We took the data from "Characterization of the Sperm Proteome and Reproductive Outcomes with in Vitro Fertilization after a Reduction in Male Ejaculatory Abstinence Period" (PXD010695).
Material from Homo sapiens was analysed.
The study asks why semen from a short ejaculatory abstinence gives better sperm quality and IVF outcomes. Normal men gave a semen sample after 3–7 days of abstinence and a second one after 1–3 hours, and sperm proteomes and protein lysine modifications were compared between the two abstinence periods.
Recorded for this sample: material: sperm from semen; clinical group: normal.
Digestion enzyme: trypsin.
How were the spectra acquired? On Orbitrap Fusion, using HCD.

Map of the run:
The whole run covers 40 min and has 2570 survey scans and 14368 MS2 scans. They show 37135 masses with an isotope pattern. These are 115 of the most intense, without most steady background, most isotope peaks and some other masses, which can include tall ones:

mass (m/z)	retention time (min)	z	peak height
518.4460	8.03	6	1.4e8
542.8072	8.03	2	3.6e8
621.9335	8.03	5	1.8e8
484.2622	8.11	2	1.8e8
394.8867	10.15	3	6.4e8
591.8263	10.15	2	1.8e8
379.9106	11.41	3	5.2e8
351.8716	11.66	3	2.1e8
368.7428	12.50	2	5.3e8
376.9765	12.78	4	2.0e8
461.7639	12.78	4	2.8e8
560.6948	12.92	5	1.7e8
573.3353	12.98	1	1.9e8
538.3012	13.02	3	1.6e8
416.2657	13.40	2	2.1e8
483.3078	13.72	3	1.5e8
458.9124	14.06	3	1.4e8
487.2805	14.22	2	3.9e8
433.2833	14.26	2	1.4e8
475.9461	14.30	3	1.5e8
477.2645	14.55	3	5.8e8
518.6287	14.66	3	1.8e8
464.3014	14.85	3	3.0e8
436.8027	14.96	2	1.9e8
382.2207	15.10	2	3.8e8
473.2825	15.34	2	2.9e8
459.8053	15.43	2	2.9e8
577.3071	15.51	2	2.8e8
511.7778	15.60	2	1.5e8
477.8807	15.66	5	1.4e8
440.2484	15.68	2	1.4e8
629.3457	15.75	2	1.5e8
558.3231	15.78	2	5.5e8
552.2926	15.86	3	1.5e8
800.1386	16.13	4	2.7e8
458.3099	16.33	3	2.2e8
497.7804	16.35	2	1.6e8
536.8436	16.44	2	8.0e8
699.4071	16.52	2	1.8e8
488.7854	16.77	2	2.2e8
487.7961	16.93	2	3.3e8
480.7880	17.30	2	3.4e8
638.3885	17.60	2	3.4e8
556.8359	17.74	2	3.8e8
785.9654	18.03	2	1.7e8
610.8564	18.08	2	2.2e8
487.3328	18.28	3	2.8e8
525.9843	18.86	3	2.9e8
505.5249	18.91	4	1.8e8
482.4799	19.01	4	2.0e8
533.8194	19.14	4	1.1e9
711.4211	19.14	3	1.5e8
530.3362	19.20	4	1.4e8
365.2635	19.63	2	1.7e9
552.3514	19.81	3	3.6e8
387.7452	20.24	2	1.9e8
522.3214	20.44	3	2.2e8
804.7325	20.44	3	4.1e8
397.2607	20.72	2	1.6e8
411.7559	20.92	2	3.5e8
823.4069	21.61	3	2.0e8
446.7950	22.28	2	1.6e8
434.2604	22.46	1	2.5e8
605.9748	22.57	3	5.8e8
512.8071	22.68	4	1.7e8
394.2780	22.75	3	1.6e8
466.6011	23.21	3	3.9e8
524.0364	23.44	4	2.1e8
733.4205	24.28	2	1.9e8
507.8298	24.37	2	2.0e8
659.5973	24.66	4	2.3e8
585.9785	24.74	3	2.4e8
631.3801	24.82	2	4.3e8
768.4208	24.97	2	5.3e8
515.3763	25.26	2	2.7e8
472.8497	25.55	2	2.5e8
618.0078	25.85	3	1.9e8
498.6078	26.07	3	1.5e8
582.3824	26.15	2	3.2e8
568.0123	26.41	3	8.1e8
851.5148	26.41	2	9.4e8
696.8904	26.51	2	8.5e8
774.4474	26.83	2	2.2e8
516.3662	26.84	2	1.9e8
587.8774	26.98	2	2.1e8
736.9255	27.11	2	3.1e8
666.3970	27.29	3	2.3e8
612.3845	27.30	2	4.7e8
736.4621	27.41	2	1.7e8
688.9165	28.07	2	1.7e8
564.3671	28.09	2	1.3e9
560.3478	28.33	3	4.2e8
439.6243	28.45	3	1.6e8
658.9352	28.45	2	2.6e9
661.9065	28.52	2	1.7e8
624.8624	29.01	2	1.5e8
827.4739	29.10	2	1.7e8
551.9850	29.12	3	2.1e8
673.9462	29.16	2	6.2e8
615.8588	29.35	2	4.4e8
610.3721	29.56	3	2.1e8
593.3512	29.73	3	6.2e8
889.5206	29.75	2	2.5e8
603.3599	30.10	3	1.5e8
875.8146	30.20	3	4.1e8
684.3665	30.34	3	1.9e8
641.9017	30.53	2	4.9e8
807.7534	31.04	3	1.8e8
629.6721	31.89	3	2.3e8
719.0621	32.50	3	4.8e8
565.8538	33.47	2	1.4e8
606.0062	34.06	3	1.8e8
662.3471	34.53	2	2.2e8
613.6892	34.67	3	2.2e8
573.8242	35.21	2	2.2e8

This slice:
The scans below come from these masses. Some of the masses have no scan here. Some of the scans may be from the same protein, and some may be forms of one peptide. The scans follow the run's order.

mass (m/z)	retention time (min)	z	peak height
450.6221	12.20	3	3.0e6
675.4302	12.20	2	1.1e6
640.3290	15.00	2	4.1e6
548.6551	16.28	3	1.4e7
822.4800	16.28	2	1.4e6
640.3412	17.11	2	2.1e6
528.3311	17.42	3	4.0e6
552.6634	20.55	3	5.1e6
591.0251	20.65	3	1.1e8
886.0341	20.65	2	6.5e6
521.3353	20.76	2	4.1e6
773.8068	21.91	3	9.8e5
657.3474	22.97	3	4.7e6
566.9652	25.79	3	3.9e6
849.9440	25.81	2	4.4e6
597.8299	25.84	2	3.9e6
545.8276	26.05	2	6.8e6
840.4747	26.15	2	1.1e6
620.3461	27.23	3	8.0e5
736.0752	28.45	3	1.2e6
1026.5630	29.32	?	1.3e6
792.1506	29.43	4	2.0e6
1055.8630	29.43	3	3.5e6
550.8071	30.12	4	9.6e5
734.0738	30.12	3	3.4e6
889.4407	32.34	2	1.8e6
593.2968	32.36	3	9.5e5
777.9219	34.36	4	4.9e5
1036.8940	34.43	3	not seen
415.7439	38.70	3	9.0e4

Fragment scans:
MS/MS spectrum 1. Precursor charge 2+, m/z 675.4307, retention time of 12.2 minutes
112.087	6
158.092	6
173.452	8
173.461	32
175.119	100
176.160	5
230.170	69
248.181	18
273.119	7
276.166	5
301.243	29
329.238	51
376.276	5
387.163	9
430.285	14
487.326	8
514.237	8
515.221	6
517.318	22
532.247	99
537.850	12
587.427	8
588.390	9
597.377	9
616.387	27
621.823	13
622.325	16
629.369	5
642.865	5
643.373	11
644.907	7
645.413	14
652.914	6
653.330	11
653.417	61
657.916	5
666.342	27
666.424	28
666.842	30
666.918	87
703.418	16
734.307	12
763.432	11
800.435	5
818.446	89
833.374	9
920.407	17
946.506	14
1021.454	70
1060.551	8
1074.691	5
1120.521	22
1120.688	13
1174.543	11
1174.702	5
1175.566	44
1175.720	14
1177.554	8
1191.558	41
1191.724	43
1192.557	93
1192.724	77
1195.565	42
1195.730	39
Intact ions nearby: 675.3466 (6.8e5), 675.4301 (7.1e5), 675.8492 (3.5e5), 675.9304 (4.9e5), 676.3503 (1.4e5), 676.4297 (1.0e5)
Proposed sequence: (+229.16)-K(+229.16)TATITTR
Confidence: 0.95
Peak assignments: imm(R-NH3) 112.09, y1-NH3 158.09, y1 175.12, intact tag 230.17, y2 276.17, b5++ 487.33, b6++ 537.85, b1 587.43, parent-H2O++ 666.42, parent-NH3++ 666.92, y7 763.43, b6 1074.69
Apparently also in the isolation window: (+229.16)-VTSVSDQNDR [z=2] - b2 430.29, b3 517.32, y4 532.25, b4 616.39, b5 703.42, y6 734.31, b6 818.45, y7 833.37, y8 920.41, b7 946.51, y9 1021.45, b8 1060.55, b9 1175.57

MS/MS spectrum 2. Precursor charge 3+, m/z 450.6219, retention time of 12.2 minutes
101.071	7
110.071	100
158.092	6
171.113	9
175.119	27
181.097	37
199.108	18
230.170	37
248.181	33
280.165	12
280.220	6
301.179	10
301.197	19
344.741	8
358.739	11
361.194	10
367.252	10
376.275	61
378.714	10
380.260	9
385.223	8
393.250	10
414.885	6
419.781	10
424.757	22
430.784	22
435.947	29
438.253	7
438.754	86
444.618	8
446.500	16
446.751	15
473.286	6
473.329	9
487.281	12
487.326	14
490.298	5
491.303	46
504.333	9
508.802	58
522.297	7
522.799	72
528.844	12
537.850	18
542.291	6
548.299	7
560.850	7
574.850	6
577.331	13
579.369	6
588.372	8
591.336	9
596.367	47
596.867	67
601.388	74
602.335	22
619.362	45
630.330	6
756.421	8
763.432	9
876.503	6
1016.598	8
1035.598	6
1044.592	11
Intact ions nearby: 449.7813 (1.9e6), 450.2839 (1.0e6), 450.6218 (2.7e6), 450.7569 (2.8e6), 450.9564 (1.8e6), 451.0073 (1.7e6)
The same neutral mass as scan 1, in a different charge state and at about the same time. The peaks in common include that scan's b5++, b6++, y1 and y7.
Proposed sequence: (+229.16)-K(+229.16)TATITTR
Confidence: 0.90
Peak assignments: y1-NH3 158.09, y1 175.12, intact tag 230.17, b2++ 344.74, b3++ 380.26, b4++ 430.78, parent-H2O+++ 444.62, b5++ 487.33, y4 490.30, b6-H2O++ 528.84, b6++ 537.85, b7-H2O++ 579.37, b7++ 588.37, y7 763.43

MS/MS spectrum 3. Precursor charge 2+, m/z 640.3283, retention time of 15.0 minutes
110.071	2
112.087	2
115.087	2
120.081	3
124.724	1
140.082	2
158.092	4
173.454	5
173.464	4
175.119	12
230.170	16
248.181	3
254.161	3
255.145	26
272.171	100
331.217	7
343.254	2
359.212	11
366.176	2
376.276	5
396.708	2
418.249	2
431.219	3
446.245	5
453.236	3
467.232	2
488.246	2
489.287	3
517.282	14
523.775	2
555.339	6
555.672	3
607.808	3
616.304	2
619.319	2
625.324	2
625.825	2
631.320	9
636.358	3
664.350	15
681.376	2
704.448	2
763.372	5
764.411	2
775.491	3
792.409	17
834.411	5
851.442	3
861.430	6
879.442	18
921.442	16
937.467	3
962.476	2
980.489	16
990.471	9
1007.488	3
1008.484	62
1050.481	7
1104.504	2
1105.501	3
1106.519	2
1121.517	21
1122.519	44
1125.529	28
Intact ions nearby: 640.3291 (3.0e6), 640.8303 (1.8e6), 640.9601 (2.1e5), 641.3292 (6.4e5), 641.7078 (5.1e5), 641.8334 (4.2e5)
Proposed sequence: (+229.16)-ESAFQSEPR
Confidence: 0.99
Peak assignments: imm(R-NH3) 112.09, imm(F) 120.08, y1-NH3 158.09, y1 175.12, intact tag 230.17, y2-H2O 254.16, y2-NH3 255.15, y2 272.17, a1 331.22, b1 359.21, a2 418.25, b2 446.25, y4 488.25, a3 489.29, b3 517.28, y5 616.30, parent-H2O++ 631.32, a4 636.36, b4 664.35, y6 763.37, a5 764.41, b5 792.41, y7 834.41, a6 851.44, b6-H2O 861.43, b6 879.44, y8 921.44, a7 980.49, b7-H2O 990.47, b7 1008.48

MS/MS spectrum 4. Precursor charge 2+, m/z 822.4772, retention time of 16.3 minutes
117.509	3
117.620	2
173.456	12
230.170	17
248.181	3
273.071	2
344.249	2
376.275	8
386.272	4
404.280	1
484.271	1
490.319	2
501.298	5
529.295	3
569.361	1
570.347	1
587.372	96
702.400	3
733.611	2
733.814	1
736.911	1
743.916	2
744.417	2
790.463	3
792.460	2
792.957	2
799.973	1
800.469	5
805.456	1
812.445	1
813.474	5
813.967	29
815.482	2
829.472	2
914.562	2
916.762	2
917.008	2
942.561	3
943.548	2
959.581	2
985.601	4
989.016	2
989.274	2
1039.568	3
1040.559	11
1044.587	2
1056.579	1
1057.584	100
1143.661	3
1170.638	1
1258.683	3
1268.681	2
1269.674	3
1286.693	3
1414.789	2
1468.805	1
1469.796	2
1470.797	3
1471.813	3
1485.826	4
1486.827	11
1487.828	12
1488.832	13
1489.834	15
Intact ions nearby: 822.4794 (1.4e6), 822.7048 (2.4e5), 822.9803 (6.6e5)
Proposed sequence: (+229.16)-RDVTQLDPNK(+229.16)
Confidence: 0.99
Peak assignments: intact tag 230.17, y1 376.28, b1 386.27, b2-NH3 484.27, y2 490.32, b2 501.30, b7++ 529.30, y3-H2O 569.36, y3-NH3 570.35, y3 587.37, y4 702.40, b5-NH3 812.45, parent-H2O++ 813.47, parent-NH3++ 813.97, y5 815.48, b5 829.47, a6 914.56, b6 942.56, y6 943.55, b7-H2O 1039.57, b7-NH3 1040.56, y7 1044.59, b7 1057.58, y8 1143.66, y9 1258.68, b9 1268.68

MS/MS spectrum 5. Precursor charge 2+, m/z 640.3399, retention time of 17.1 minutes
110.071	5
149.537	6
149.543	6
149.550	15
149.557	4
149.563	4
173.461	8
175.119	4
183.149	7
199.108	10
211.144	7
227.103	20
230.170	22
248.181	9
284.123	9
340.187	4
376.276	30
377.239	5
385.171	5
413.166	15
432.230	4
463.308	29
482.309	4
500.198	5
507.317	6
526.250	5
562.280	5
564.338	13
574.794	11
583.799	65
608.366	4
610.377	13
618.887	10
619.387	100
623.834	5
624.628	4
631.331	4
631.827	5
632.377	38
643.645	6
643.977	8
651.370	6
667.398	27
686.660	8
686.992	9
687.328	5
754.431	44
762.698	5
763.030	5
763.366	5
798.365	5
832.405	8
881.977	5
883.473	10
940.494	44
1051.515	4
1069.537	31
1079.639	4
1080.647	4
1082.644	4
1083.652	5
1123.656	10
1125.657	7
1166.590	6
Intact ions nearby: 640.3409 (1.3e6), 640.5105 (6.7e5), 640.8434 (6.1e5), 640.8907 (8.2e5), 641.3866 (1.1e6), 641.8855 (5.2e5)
Proposed sequence: IPEGESGFSK(+229.16)
Confidence: 0.99
Peak assignments: a2 183.15, internal PE-CO 199.11, b2 211.14, internal PE 227.10, intact tag 230.17, internal PEG 284.12, b3 340.19, y1 376.28, internal PEGE 413.17, y2 463.31, internal PEGES 500.20, b5 526.25, y9-H2O++ 574.79, y9++ 583.80, y3 610.38, parent-H2O++ 631.33, parent-NH3++ 631.83, y4 667.40, y5 754.43, y6 883.47, y7 940.49, y8 1069.54, y9 1166.59

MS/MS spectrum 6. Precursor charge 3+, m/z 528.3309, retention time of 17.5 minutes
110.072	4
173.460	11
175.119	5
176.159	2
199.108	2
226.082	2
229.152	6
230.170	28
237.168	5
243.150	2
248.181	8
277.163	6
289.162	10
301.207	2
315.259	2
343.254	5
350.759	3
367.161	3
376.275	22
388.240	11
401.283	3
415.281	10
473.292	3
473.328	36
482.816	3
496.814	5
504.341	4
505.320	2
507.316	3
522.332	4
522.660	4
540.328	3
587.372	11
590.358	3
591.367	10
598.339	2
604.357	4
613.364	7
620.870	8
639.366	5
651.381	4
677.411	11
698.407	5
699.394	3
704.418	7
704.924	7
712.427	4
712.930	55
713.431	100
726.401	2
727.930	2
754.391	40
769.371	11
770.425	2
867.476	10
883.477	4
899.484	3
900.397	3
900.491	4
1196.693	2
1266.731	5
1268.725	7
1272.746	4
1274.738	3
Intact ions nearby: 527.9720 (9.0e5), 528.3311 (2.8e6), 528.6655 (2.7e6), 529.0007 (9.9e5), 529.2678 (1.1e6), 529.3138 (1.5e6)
Proposed sequence: (+229.16)-LK(+229.16)EYSQK(+229.16)
Confidence: 0.99
Peak assignments: intact tag 230.17, a1 315.26, b1 343.25, b2++ 350.76, y1 376.28, b3++ 415.28, b4++ 496.81, parent-H2O+++ 522.33, parent-NH3+++ 522.66, b5++ 540.33, y3 591.37, b6++ 604.36, y6++ 620.87, y5 883.48

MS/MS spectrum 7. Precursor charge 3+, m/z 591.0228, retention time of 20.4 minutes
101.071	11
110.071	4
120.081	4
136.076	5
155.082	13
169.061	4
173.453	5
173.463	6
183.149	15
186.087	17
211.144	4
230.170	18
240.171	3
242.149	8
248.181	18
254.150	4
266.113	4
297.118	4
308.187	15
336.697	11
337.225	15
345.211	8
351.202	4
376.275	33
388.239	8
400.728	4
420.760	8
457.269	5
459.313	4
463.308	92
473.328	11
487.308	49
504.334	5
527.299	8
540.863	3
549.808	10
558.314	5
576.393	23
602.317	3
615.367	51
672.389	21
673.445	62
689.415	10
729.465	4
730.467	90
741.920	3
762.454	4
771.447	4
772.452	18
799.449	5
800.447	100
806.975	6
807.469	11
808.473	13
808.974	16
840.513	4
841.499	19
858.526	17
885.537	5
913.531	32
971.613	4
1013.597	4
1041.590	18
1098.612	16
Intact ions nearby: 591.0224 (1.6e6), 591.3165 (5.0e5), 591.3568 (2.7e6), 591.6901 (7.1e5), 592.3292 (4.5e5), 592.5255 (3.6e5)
Proposed sequence: (+229.16)-GTVQGQLQGPISK(+229.16)
Confidence: 0.99
Peak assignments: imm(Q) 101.07, internal GP 155.08, internal PI-CO 183.15, internal QG 186.09, internal PI 211.14, intact tag 230.17, internal QL 242.15, y4++ 337.23, y1 376.28, b2 388.24, y6-H2O++ 420.76, a3 459.31, y2 463.31, b3 487.31, y3 576.39, b4 615.37, b5 672.39, y4 673.45, y5 730.47, a6 772.45, b6 800.45, y6-H2O 840.51, y6-NH3 841.50, y6 858.53, a7 885.54, b7 913.53, y7 971.61, a8 1013.60, b8 1041.59, b9 1098.61

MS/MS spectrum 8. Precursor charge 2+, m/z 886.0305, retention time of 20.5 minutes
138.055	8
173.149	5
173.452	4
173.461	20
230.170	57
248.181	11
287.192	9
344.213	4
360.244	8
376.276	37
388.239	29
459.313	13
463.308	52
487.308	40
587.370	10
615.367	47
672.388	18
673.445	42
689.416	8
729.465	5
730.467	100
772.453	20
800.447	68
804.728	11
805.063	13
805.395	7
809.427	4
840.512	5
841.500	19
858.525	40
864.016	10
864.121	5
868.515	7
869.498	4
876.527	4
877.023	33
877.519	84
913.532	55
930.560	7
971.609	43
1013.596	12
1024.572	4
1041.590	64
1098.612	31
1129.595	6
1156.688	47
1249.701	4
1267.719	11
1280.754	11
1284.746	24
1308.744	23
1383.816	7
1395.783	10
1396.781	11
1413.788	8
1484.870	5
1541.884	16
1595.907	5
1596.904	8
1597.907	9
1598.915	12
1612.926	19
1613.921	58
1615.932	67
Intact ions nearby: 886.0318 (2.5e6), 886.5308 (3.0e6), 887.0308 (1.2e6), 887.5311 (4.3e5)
Same neutral mass as scan 7, in a different charge state and at about the same time. Recurring here: scan 7's b8, b9, y1, y2, y4, y5, y6 and y7.
Proposed sequence: (+229.16)-GTVQGQLQGPISK(+229.16)
Confidence: 0.99
Peak assignments: intact tag 230.17, b1 287.19, a2 360.24, y1 376.28, b2 388.24, a3 459.31, y2 463.31, b3 487.31, a4 587.37, b4 615.37, b5 672.39, y4 673.45, y5 730.47, a6 772.45, b6 800.45, y6-H2O 840.51, y6-NH3 841.50, y6 858.53, parent-H2O++ 877.02, parent-NH3++ 877.52, b7 913.53, y7 971.61, a8 1013.60, b8-NH3 1024.57, b8 1041.59, b9 1098.61, y9 1156.69, y10-NH3 1267.72, a11 1280.75, y10 1284.75, b11 1308.74, y11 1383.82, b12 1395.78, b12 M+1 1396.78, y12 1484.87

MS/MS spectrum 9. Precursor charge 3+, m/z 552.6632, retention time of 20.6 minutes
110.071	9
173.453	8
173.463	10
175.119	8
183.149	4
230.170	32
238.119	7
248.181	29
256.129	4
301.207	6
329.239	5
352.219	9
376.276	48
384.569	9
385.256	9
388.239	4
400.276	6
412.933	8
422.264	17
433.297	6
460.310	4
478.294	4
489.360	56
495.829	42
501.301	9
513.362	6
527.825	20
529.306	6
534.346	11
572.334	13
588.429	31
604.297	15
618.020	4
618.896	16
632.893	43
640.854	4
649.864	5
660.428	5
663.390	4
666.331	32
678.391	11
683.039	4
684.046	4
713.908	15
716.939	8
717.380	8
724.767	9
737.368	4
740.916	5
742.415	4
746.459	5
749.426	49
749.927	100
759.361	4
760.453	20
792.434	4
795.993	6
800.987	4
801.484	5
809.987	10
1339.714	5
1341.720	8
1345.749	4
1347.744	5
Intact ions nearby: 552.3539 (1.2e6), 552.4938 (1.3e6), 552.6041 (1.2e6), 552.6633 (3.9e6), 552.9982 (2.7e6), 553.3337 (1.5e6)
Proposed sequence: (+229.16)-ASYDAWK(+229.16)K(+229.16)
Confidence: 0.98
Peak assignments: intact tag 230.17, b1 301.21, y1 376.28, b2 388.24, y3++ 460.31, y4++ 495.83, b7++ 640.85, b4 666.33, y7++ 678.39, b5 737.37

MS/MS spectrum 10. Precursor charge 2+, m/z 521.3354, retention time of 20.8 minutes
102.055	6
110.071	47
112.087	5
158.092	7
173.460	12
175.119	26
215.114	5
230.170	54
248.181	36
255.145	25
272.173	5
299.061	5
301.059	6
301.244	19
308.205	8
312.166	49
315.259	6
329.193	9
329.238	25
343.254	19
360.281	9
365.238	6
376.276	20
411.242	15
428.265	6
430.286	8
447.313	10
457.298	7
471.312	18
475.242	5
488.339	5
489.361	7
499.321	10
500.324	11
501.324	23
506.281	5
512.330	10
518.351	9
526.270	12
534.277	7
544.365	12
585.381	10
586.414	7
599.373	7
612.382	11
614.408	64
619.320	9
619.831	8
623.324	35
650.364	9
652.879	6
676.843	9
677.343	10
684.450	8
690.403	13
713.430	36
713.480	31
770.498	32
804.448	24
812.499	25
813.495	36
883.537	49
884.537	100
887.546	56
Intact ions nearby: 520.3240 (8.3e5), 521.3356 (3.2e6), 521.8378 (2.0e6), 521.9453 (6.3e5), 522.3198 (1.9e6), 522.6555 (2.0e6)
Proposed sequence: (+229.16)-VTALVGPR
Confidence: 0.99
Peak assignments: imm(R-NH3) 112.09, y1-NH3 158.09, y1 175.12, intact tag 230.17, y2-NH3 255.15, y2 272.17, a1 301.24, y3-NH3 312.17, y3 329.19, b1 329.24, y4 428.27, b2 430.29, b3 501.32, parent-H2O++ 512.33, a4 586.41, y6 612.38, b4 614.41, y7 713.43, b5 713.48, b6 770.50
Apparently also in the isolation window: (+229.16)-LLEVEHPAAK(+229.16) [z=3] - y1 376.28, y2 447.31, y3 518.35, b3 585.38, b4 684.45, b5 813.50

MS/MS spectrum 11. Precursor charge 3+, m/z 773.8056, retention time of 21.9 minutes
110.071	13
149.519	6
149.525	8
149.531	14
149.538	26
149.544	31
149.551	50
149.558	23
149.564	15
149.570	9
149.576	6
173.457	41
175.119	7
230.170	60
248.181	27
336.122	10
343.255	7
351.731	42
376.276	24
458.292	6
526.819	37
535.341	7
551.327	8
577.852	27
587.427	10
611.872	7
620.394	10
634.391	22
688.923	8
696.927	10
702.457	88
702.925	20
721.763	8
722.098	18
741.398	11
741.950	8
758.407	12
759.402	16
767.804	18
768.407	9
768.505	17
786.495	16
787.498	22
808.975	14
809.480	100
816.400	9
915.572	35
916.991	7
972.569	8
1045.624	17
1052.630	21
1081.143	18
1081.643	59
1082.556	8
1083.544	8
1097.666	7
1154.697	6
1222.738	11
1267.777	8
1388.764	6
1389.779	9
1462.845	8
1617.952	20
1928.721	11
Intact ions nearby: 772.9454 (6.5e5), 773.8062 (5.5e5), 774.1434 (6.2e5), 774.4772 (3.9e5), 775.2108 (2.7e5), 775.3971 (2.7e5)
Proposed sequence: no reliable match

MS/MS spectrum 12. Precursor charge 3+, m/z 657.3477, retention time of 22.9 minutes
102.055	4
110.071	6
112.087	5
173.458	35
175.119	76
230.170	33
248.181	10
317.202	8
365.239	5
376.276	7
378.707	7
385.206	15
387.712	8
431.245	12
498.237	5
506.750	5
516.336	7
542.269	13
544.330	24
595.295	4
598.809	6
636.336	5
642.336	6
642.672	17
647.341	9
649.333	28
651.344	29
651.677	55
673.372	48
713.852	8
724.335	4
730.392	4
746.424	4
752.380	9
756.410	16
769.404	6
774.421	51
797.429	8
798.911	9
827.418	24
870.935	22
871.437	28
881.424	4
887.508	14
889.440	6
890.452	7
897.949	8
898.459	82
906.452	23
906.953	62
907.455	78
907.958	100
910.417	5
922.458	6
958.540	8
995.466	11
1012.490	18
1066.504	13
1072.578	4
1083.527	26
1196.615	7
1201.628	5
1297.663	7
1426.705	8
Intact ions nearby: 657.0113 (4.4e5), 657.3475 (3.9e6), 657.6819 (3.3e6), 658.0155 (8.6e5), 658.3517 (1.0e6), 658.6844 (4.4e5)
Proposed sequence: unassigned

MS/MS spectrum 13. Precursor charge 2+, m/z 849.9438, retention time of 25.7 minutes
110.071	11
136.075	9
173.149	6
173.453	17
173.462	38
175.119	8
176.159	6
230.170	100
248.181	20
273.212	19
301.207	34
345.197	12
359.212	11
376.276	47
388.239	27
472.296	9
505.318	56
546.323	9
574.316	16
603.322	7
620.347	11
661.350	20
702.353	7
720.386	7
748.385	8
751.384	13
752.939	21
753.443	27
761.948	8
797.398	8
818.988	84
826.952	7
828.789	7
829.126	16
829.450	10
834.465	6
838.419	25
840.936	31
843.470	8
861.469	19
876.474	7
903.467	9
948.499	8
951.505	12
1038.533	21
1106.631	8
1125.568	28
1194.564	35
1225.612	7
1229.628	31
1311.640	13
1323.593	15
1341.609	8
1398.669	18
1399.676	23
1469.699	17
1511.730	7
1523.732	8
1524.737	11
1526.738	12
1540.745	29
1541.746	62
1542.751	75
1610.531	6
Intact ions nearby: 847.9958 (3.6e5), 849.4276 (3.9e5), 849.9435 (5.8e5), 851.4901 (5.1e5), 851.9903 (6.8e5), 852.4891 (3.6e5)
Proposed sequence: (+229.16)-ASWSSLSMDEK(+229.16)
Confidence: 0.99
Peak assignments: intact tag 230.17, a1 273.21, b1 301.21, y1 376.28, b2 388.24, y2 505.32, a3 546.32, b3 574.32, y3-NH3 603.32, y3 620.35, b4 661.35, a5 720.39, b5 748.39, y4 751.38, y5 838.42, parent-H2O++ 840.94, b6 861.47, b7 948.50, y6 951.51, y7 1038.53, y8 1125.57, b9 1194.56, y9 1311.64, b10 1323.59, y10 1398.67, y10 M+1 1399.68

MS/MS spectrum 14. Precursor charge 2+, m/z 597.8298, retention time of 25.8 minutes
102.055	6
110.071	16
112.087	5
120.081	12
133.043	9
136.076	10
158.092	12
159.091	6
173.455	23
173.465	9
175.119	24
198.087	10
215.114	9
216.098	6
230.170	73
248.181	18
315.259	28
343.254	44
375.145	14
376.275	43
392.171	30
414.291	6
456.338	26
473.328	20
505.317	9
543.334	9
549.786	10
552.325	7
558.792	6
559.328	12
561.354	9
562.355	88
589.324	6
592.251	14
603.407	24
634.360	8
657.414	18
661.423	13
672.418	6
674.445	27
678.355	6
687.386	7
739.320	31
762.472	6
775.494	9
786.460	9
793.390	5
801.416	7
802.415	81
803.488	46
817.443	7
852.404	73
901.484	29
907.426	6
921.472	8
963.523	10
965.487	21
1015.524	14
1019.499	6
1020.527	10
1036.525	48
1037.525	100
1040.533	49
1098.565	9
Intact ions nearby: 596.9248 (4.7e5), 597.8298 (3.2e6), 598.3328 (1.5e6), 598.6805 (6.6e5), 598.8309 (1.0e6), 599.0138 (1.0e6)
Proposed sequence: (+229.16)-ILFAEC(+57.02)GR
Confidence: 0.99
Peak assignments: imm(E) 102.06, imm(R-NH3) 112.09, imm(F) 120.08, imm(C(cam)) 133.04, y1-NH3 158.09, y1 175.12, y2-NH3 215.11, intact tag 230.17, a1 315.26, b1 343.25, y3-NH3 375.15, y3 392.17, b2 456.34, y5 592.25, b3 603.41, b4 674.45, y6 739.32, a5 775.49, b5 803.49, y7 852.40, b6 963.52

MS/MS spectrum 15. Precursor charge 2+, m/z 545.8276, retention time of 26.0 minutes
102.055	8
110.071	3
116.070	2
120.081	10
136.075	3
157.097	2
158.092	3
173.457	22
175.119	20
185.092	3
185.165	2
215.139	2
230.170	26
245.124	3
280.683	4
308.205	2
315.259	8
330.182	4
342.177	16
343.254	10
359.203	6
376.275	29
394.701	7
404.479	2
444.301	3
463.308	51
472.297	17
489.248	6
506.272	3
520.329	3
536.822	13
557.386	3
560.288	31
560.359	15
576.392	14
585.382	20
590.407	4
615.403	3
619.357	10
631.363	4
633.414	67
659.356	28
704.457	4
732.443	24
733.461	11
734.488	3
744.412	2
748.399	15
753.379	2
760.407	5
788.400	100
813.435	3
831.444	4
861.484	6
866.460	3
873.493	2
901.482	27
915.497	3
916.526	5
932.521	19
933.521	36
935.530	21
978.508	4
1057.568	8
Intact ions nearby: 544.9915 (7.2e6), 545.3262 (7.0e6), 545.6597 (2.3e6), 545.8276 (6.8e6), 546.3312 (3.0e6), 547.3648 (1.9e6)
Proposed sequence: (+229.16)-IEIFPSR
Confidence: 0.99
Peak assignments: imm(E) 102.06, imm(F) 120.08, y1-NH3 158.09, y1 175.12, intact tag 230.17, y2-NH3 245.12, a1 315.26, y3-NH3 342.18, b1 343.25, y3 359.20, a2 444.30, b2 472.30, y4-NH3 489.25, y4 506.27, parent-H2O++ 536.82, a3 557.39, b3 585.38, y5 619.36, a4 704.46, b4 732.44, y6 748.40, b6 916.53

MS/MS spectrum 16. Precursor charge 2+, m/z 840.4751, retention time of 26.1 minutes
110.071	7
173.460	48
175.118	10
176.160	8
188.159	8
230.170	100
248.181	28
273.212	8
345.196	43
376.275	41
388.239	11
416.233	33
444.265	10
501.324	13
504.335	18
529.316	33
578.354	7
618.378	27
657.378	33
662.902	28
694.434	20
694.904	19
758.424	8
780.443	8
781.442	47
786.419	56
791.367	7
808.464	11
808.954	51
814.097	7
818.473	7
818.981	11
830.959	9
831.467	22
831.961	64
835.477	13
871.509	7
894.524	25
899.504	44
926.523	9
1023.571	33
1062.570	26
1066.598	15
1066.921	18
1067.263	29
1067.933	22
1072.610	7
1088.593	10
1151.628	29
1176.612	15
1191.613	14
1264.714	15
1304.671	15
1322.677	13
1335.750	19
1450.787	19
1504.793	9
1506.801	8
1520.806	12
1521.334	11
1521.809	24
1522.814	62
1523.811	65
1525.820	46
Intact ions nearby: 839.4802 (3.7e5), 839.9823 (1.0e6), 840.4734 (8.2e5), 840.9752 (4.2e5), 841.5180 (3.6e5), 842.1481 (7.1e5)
Proposed sequence: (+229.16)-DALQEIYNQK(+229.16)
Confidence: 0.99
Peak assignments: intact tag 230.17, b1 345.20, y1 376.28, a2 388.24, b2 416.23, a3 501.32, y2 504.34, b3 529.32, y3 618.38, b4 657.38, a5 758.42, y4 781.44, b5 786.42, parent-H2O++ 831.47, parent-NH3++ 831.96, a6 871.51, y5 894.52, b6 899.50, y6 1023.57, b7 1062.57, y7 1151.63, b8 1176.61, y8 1264.71, b9 1304.67, y9 1335.75

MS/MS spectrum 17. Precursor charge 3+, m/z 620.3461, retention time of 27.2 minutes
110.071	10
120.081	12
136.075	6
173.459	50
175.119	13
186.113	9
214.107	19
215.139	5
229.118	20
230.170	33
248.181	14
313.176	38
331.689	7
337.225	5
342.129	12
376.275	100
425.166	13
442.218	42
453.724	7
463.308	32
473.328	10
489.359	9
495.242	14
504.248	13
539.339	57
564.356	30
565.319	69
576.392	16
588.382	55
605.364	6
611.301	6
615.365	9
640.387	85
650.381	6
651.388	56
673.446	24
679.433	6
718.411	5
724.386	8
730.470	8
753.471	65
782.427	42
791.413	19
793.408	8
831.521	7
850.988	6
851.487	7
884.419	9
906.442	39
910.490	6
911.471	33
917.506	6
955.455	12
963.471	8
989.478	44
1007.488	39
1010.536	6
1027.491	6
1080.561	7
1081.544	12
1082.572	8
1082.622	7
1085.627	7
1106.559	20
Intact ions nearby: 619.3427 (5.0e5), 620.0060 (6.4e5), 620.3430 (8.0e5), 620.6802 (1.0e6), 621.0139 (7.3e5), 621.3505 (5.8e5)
Proposed sequence: (+229.16)-TSFPEDTVITYK(+229.16)
Confidence: 0.99
Peak assignments: imm(F) 120.08, imm(Y) 136.08, internal IT 215.14, intact tag 230.17, internal PED 342.13, y1 376.28, y2 539.34, b3 565.32, y3 640.39, y4 753.47, b5 791.41, b6 906.44, b7-H2O 989.48, b7 1007.49, b8 1106.56

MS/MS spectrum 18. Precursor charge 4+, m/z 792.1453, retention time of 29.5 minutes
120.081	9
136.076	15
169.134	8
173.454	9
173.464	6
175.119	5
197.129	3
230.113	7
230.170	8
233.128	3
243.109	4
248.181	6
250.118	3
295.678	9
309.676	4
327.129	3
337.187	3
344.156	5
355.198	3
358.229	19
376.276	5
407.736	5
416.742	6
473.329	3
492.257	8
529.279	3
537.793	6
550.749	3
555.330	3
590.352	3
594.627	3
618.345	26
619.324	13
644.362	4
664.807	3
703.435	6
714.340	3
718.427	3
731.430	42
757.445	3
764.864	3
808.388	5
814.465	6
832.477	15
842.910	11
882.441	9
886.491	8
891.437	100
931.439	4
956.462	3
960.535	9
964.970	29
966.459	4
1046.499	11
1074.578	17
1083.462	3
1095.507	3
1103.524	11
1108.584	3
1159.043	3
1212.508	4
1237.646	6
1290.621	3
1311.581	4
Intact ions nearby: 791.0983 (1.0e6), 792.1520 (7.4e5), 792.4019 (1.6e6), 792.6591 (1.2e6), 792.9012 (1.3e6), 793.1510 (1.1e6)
Proposed sequence: (+229.16)-QPYITQNYFPVGTVVEYEC(+57.02)RPGYR
Confidence: 0.99
Peak assignments: imm(F) 120.08, imm(Y) 136.08, internal PV-CO 169.13, y1 175.12, internal PV 197.13, internal TQ 230.11, intact tag 230.17, internal QN 243.11, internal TQN 344.16, internal PVGT 355.20, b1 358.23, y4 492.26, y8++ 550.75, a3 590.35, y15+++ 594.63, b3 618.35, y10++ 664.81, a4 703.44, y11++ 714.34, b4 731.43, y12++ 764.86, y6 808.39, b5-H2O 814.47, b5 832.48, y14++ 842.91, y15++ 891.44, y16-NH3++ 956.46, b6 960.54, y16++ 964.97, y17++ 1046.50, b7 1074.58, y8-NH3 1083.46, y18++ 1103.52, y19-NH3++ 1159.04, y9-NH3 1212.51, b8 1237.65, y10-NH3 1311.58

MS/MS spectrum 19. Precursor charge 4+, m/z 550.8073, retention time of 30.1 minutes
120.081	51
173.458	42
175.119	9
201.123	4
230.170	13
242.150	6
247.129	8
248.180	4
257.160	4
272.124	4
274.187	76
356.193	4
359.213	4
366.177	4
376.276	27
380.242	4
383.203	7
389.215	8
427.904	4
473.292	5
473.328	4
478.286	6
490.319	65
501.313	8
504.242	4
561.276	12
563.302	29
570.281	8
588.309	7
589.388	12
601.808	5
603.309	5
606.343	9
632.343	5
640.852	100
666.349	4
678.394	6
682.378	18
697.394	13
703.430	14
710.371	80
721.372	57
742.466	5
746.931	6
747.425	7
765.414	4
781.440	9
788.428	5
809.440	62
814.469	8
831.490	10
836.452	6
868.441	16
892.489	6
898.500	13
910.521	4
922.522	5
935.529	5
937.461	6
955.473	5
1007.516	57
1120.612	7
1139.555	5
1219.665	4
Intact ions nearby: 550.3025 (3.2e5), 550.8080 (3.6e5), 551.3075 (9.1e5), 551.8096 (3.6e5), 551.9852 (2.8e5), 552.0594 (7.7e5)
Proposed sequence: (+229.16)-FTAGDFSTTVIQNVNK(+229.16)
Confidence: 0.99
Peak assignments: imm(F) 120.08, intact tag 230.17, internal IQN 356.19, y1 376.28, y2-NH3 473.29, b2 478.29, y2 490.32, y3 589.39, b4 606.34, y4 703.43, b5 721.37, y5-NH3 814.47, y5 831.49, b6 868.44, b7-H2O 937.46, b7 955.47, b9-H2O 1139.56

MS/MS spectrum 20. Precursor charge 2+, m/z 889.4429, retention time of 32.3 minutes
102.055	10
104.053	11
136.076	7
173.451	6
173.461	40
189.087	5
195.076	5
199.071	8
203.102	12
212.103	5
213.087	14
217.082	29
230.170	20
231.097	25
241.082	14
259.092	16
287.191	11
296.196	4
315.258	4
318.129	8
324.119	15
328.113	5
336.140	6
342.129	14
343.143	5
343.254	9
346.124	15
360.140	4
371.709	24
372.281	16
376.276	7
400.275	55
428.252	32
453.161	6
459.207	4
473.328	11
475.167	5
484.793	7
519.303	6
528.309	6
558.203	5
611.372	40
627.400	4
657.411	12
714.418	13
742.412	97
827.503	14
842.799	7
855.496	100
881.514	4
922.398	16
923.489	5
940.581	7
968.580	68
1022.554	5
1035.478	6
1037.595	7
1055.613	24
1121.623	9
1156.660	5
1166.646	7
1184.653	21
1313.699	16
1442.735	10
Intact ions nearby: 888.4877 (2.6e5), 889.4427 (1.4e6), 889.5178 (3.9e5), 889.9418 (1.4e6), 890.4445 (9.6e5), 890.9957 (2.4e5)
Proposed sequence: (+229.16)-GIPNMLLSEEETES
Confidence: 0.99
Peak assignments: imm(E) 102.06, imm(M) 104.05, internal ET-CO 203.10, internal PN 212.10, internal ET-H2O 213.09, y2-H2O 217.08, intact tag 230.17, internal ET 231.10, internal EE-H2O 241.08, internal EE 259.09, b1 287.19, y3-H2O 318.13, internal SEE-H2O 328.11, y3 336.14, internal EET-H2O 342.13, internal PNM 343.14, internal SEE 346.12, internal EET 360.14, a2 372.28, b2 400.28, internal LSEE 459.21, internal SEEE 475.17, b4 611.37, a5 714.42, b5 742.41, a6 827.50, b6 855.50, a7 940.58, b7 968.58, b8-H2O 1037.60, b8 1055.61, a9 1156.66, b9-H2O 1166.65, b9 1184.65, b10 1313.70, b11 1442.74

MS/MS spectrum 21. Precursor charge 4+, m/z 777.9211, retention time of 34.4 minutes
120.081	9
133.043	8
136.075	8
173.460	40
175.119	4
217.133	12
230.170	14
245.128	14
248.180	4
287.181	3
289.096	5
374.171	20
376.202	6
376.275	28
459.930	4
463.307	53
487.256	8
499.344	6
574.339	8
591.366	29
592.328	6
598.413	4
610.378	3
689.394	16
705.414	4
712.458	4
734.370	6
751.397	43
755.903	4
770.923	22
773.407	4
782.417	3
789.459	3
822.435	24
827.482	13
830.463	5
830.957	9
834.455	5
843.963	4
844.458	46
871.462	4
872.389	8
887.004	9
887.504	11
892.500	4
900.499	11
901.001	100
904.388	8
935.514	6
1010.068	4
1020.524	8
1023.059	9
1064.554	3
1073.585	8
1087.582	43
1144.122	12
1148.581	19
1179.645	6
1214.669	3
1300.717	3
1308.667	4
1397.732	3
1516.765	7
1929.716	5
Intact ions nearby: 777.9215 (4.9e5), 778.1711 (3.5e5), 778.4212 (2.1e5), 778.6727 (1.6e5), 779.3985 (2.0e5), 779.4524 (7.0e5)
Proposed sequence: (+229.16)-TNFIEADK(+229.16)YFLPFELAC(+57.02)QSK(+229.16)
Confidence: 0.99
Peak assignments: imm(F) 120.08, imm(C(cam)) 133.04, imm(Y) 136.08, internal PF-CO 217.13, intact tag 230.17, internal PF 245.13, y3-H2O++ 287.18, internal C(+57.02)Q 289.10, internal PFE 374.17, y4++ 376.20, y1 376.28, y2 463.31, internal LPFE 487.26, y3-NH3 574.34, y3 591.37, b3 592.33, b8++ 689.39, b4 705.41, y4-NH3 734.37, y4 751.40, b9++ 770.92, y5 822.44, b5 834.46, b10++ 844.46, b11++ 901.00, y6 935.51, b7 1020.52, b13++ 1023.06, y7 1064.55, b14++ 1087.58, b15++ 1144.12, b16++ 1179.65

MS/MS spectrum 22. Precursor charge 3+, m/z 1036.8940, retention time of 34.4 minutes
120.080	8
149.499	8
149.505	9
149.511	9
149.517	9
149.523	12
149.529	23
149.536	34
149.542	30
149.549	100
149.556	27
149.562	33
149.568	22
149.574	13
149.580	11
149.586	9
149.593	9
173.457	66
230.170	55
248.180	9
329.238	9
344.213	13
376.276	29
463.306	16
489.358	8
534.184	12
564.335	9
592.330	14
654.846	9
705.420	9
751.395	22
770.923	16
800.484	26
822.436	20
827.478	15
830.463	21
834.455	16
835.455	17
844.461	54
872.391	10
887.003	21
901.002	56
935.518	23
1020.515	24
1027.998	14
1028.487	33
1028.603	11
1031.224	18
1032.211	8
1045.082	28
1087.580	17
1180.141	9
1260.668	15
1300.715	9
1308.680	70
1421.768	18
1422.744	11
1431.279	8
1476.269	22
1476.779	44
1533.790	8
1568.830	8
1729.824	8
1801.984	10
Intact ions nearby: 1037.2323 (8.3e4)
Same neutral mass as scan 21, in a different charge state and at about the same time. Shared peaks include scan 21's b10++, b11++, b14++, y1, y2, y4, y5 and y6.
Proposed sequence: (+229.16)-TNFIEADK(+229.16)YFLPFELAC(+57.02)QSK(+229.16)
Confidence: 0.99
Peak assignments: imm(F) 120.08, intact tag 230.17, y1 376.28, y2 463.31, a3 564.34, b3 592.33, y9++ 654.85, b4 705.42, y4 751.40, b9++ 770.92, y5 822.44, b5 834.46, b10-H2O++ 835.46, b10++ 844.46, b11++ 901.00, y6 935.52, b7 1020.52, parent-NH3+++ 1031.22, y13++ 1045.08, b14++ 1087.58, y9 1308.68, y10 1421.77, y11 1568.83

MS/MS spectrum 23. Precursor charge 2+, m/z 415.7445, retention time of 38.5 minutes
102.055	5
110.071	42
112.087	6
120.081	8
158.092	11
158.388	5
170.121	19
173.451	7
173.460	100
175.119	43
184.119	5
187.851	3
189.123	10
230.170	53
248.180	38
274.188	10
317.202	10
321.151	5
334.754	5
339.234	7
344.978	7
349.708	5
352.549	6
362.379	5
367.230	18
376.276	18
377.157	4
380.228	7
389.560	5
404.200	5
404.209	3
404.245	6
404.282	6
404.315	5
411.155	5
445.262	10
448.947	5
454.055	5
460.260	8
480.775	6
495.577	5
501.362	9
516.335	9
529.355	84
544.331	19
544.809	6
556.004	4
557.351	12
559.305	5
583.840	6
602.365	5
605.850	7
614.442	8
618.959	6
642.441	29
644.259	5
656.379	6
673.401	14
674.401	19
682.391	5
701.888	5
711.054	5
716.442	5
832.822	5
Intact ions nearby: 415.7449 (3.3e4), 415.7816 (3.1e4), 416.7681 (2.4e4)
Proposed sequence: no reliable match

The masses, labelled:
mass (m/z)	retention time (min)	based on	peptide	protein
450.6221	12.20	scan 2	(+229.16)-K(+229.16)TATITTR	UBR4
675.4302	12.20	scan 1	(+229.16)-K(+229.16)TATITTR	UBR4
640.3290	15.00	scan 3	(+229.16)-ESAFQSEPR	UBR4
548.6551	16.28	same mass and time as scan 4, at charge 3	(+229.16)-RDVTQLDPNK(+229.16)	FAF1
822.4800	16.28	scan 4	(+229.16)-RDVTQLDPNK(+229.16)	FAF1
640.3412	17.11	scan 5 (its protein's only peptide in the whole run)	IPEGESGFSK(+229.16)	ELAPOR1 (rests on one peptide)
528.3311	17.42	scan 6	(+229.16)-LK(+229.16)EYSQK(+229.16)	UBR4
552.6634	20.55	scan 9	(+229.16)-ASYDAWK(+229.16)K(+229.16)	UBR4
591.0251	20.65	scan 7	(+229.16)-GTVQGQLQGPISK(+229.16)	ACYP1
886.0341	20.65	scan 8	(+229.16)-GTVQGQLQGPISK(+229.16)	ACYP1
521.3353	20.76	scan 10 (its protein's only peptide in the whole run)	(+229.16)-VTALVGPR	LIFR (rests on one peptide)
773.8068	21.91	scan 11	not assigned	-
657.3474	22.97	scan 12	not assigned	-
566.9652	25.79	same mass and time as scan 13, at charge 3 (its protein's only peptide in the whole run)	(+229.16)-ASWSSLSMDEK(+229.16)	COX4I1 (rests on one peptide)
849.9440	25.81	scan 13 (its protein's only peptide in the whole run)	(+229.16)-ASWSSLSMDEK(+229.16)	COX4I1 (rests on one peptide)
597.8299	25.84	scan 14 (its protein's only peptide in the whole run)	(+229.16)-ILFAEC(+57.02)GR	TBC1D8B (rests on one peptide)
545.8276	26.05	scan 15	(+229.16)-IEIFPSR	ATP6V1D (or a close relative)
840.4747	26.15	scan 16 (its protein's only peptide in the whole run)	(+229.16)-DALQEIYNQK(+229.16)	AGPAT3 (rests on one peptide)
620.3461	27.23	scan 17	(+229.16)-TSFPEDTVITYK(+229.16)	CD55
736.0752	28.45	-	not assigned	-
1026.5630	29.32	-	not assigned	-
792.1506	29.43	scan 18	(+229.16)-QPYITQNYFPVGTVVEYEC(+57.02)RPGYR	CD55
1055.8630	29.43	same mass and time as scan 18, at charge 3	(+229.16)-QPYITQNYFPVGTVVEYEC(+57.02)RPGYR	CD55
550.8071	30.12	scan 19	(+229.16)-FTAGDFSTTVIQNVNK(+229.16)	ATP6V1D
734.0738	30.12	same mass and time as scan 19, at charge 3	(+229.16)-FTAGDFSTTVIQNVNK(+229.16)	ATP6V1D
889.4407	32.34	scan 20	(+229.16)-GIPNMLLSEEETES	TRMT112
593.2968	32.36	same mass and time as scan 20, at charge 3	(+229.16)-GIPNMLLSEEETES	TRMT112
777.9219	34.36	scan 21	(+229.16)-TNFIEADK(+229.16)YFLPFELAC(+57.02)QSK(+229.16)	ARFGEF1
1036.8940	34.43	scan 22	(+229.16)-TNFIEADK(+229.16)YFLPFELAC(+57.02)QSK(+229.16)	ARFGEF1
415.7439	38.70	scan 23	not assigned	-

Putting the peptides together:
- Scans 1, 2, 3, 6 and 9: 4 peptides of E3 ubiquitin-protein ligase UBR4 (UBR4, Q5T4S7). These scans cover residues 1742-1750, 2273-2280, 3486-3492 and 4066-4073 of its 5183 residues.
- Scans 15 and 19: 2 peptides of V-type proton ATPase subunit D (ATP6V1D, Q9Y5K8). These scans cover residues 7-13 and 74-89 of its 247 residues. 1 of the peptides could also come from a close relative.
- Scans 17 and 18: 2 peptides of Complement decay-accelerating factor (CD55, P08174). These scans cover residues 53-64 and 111-134 of its 381 residues.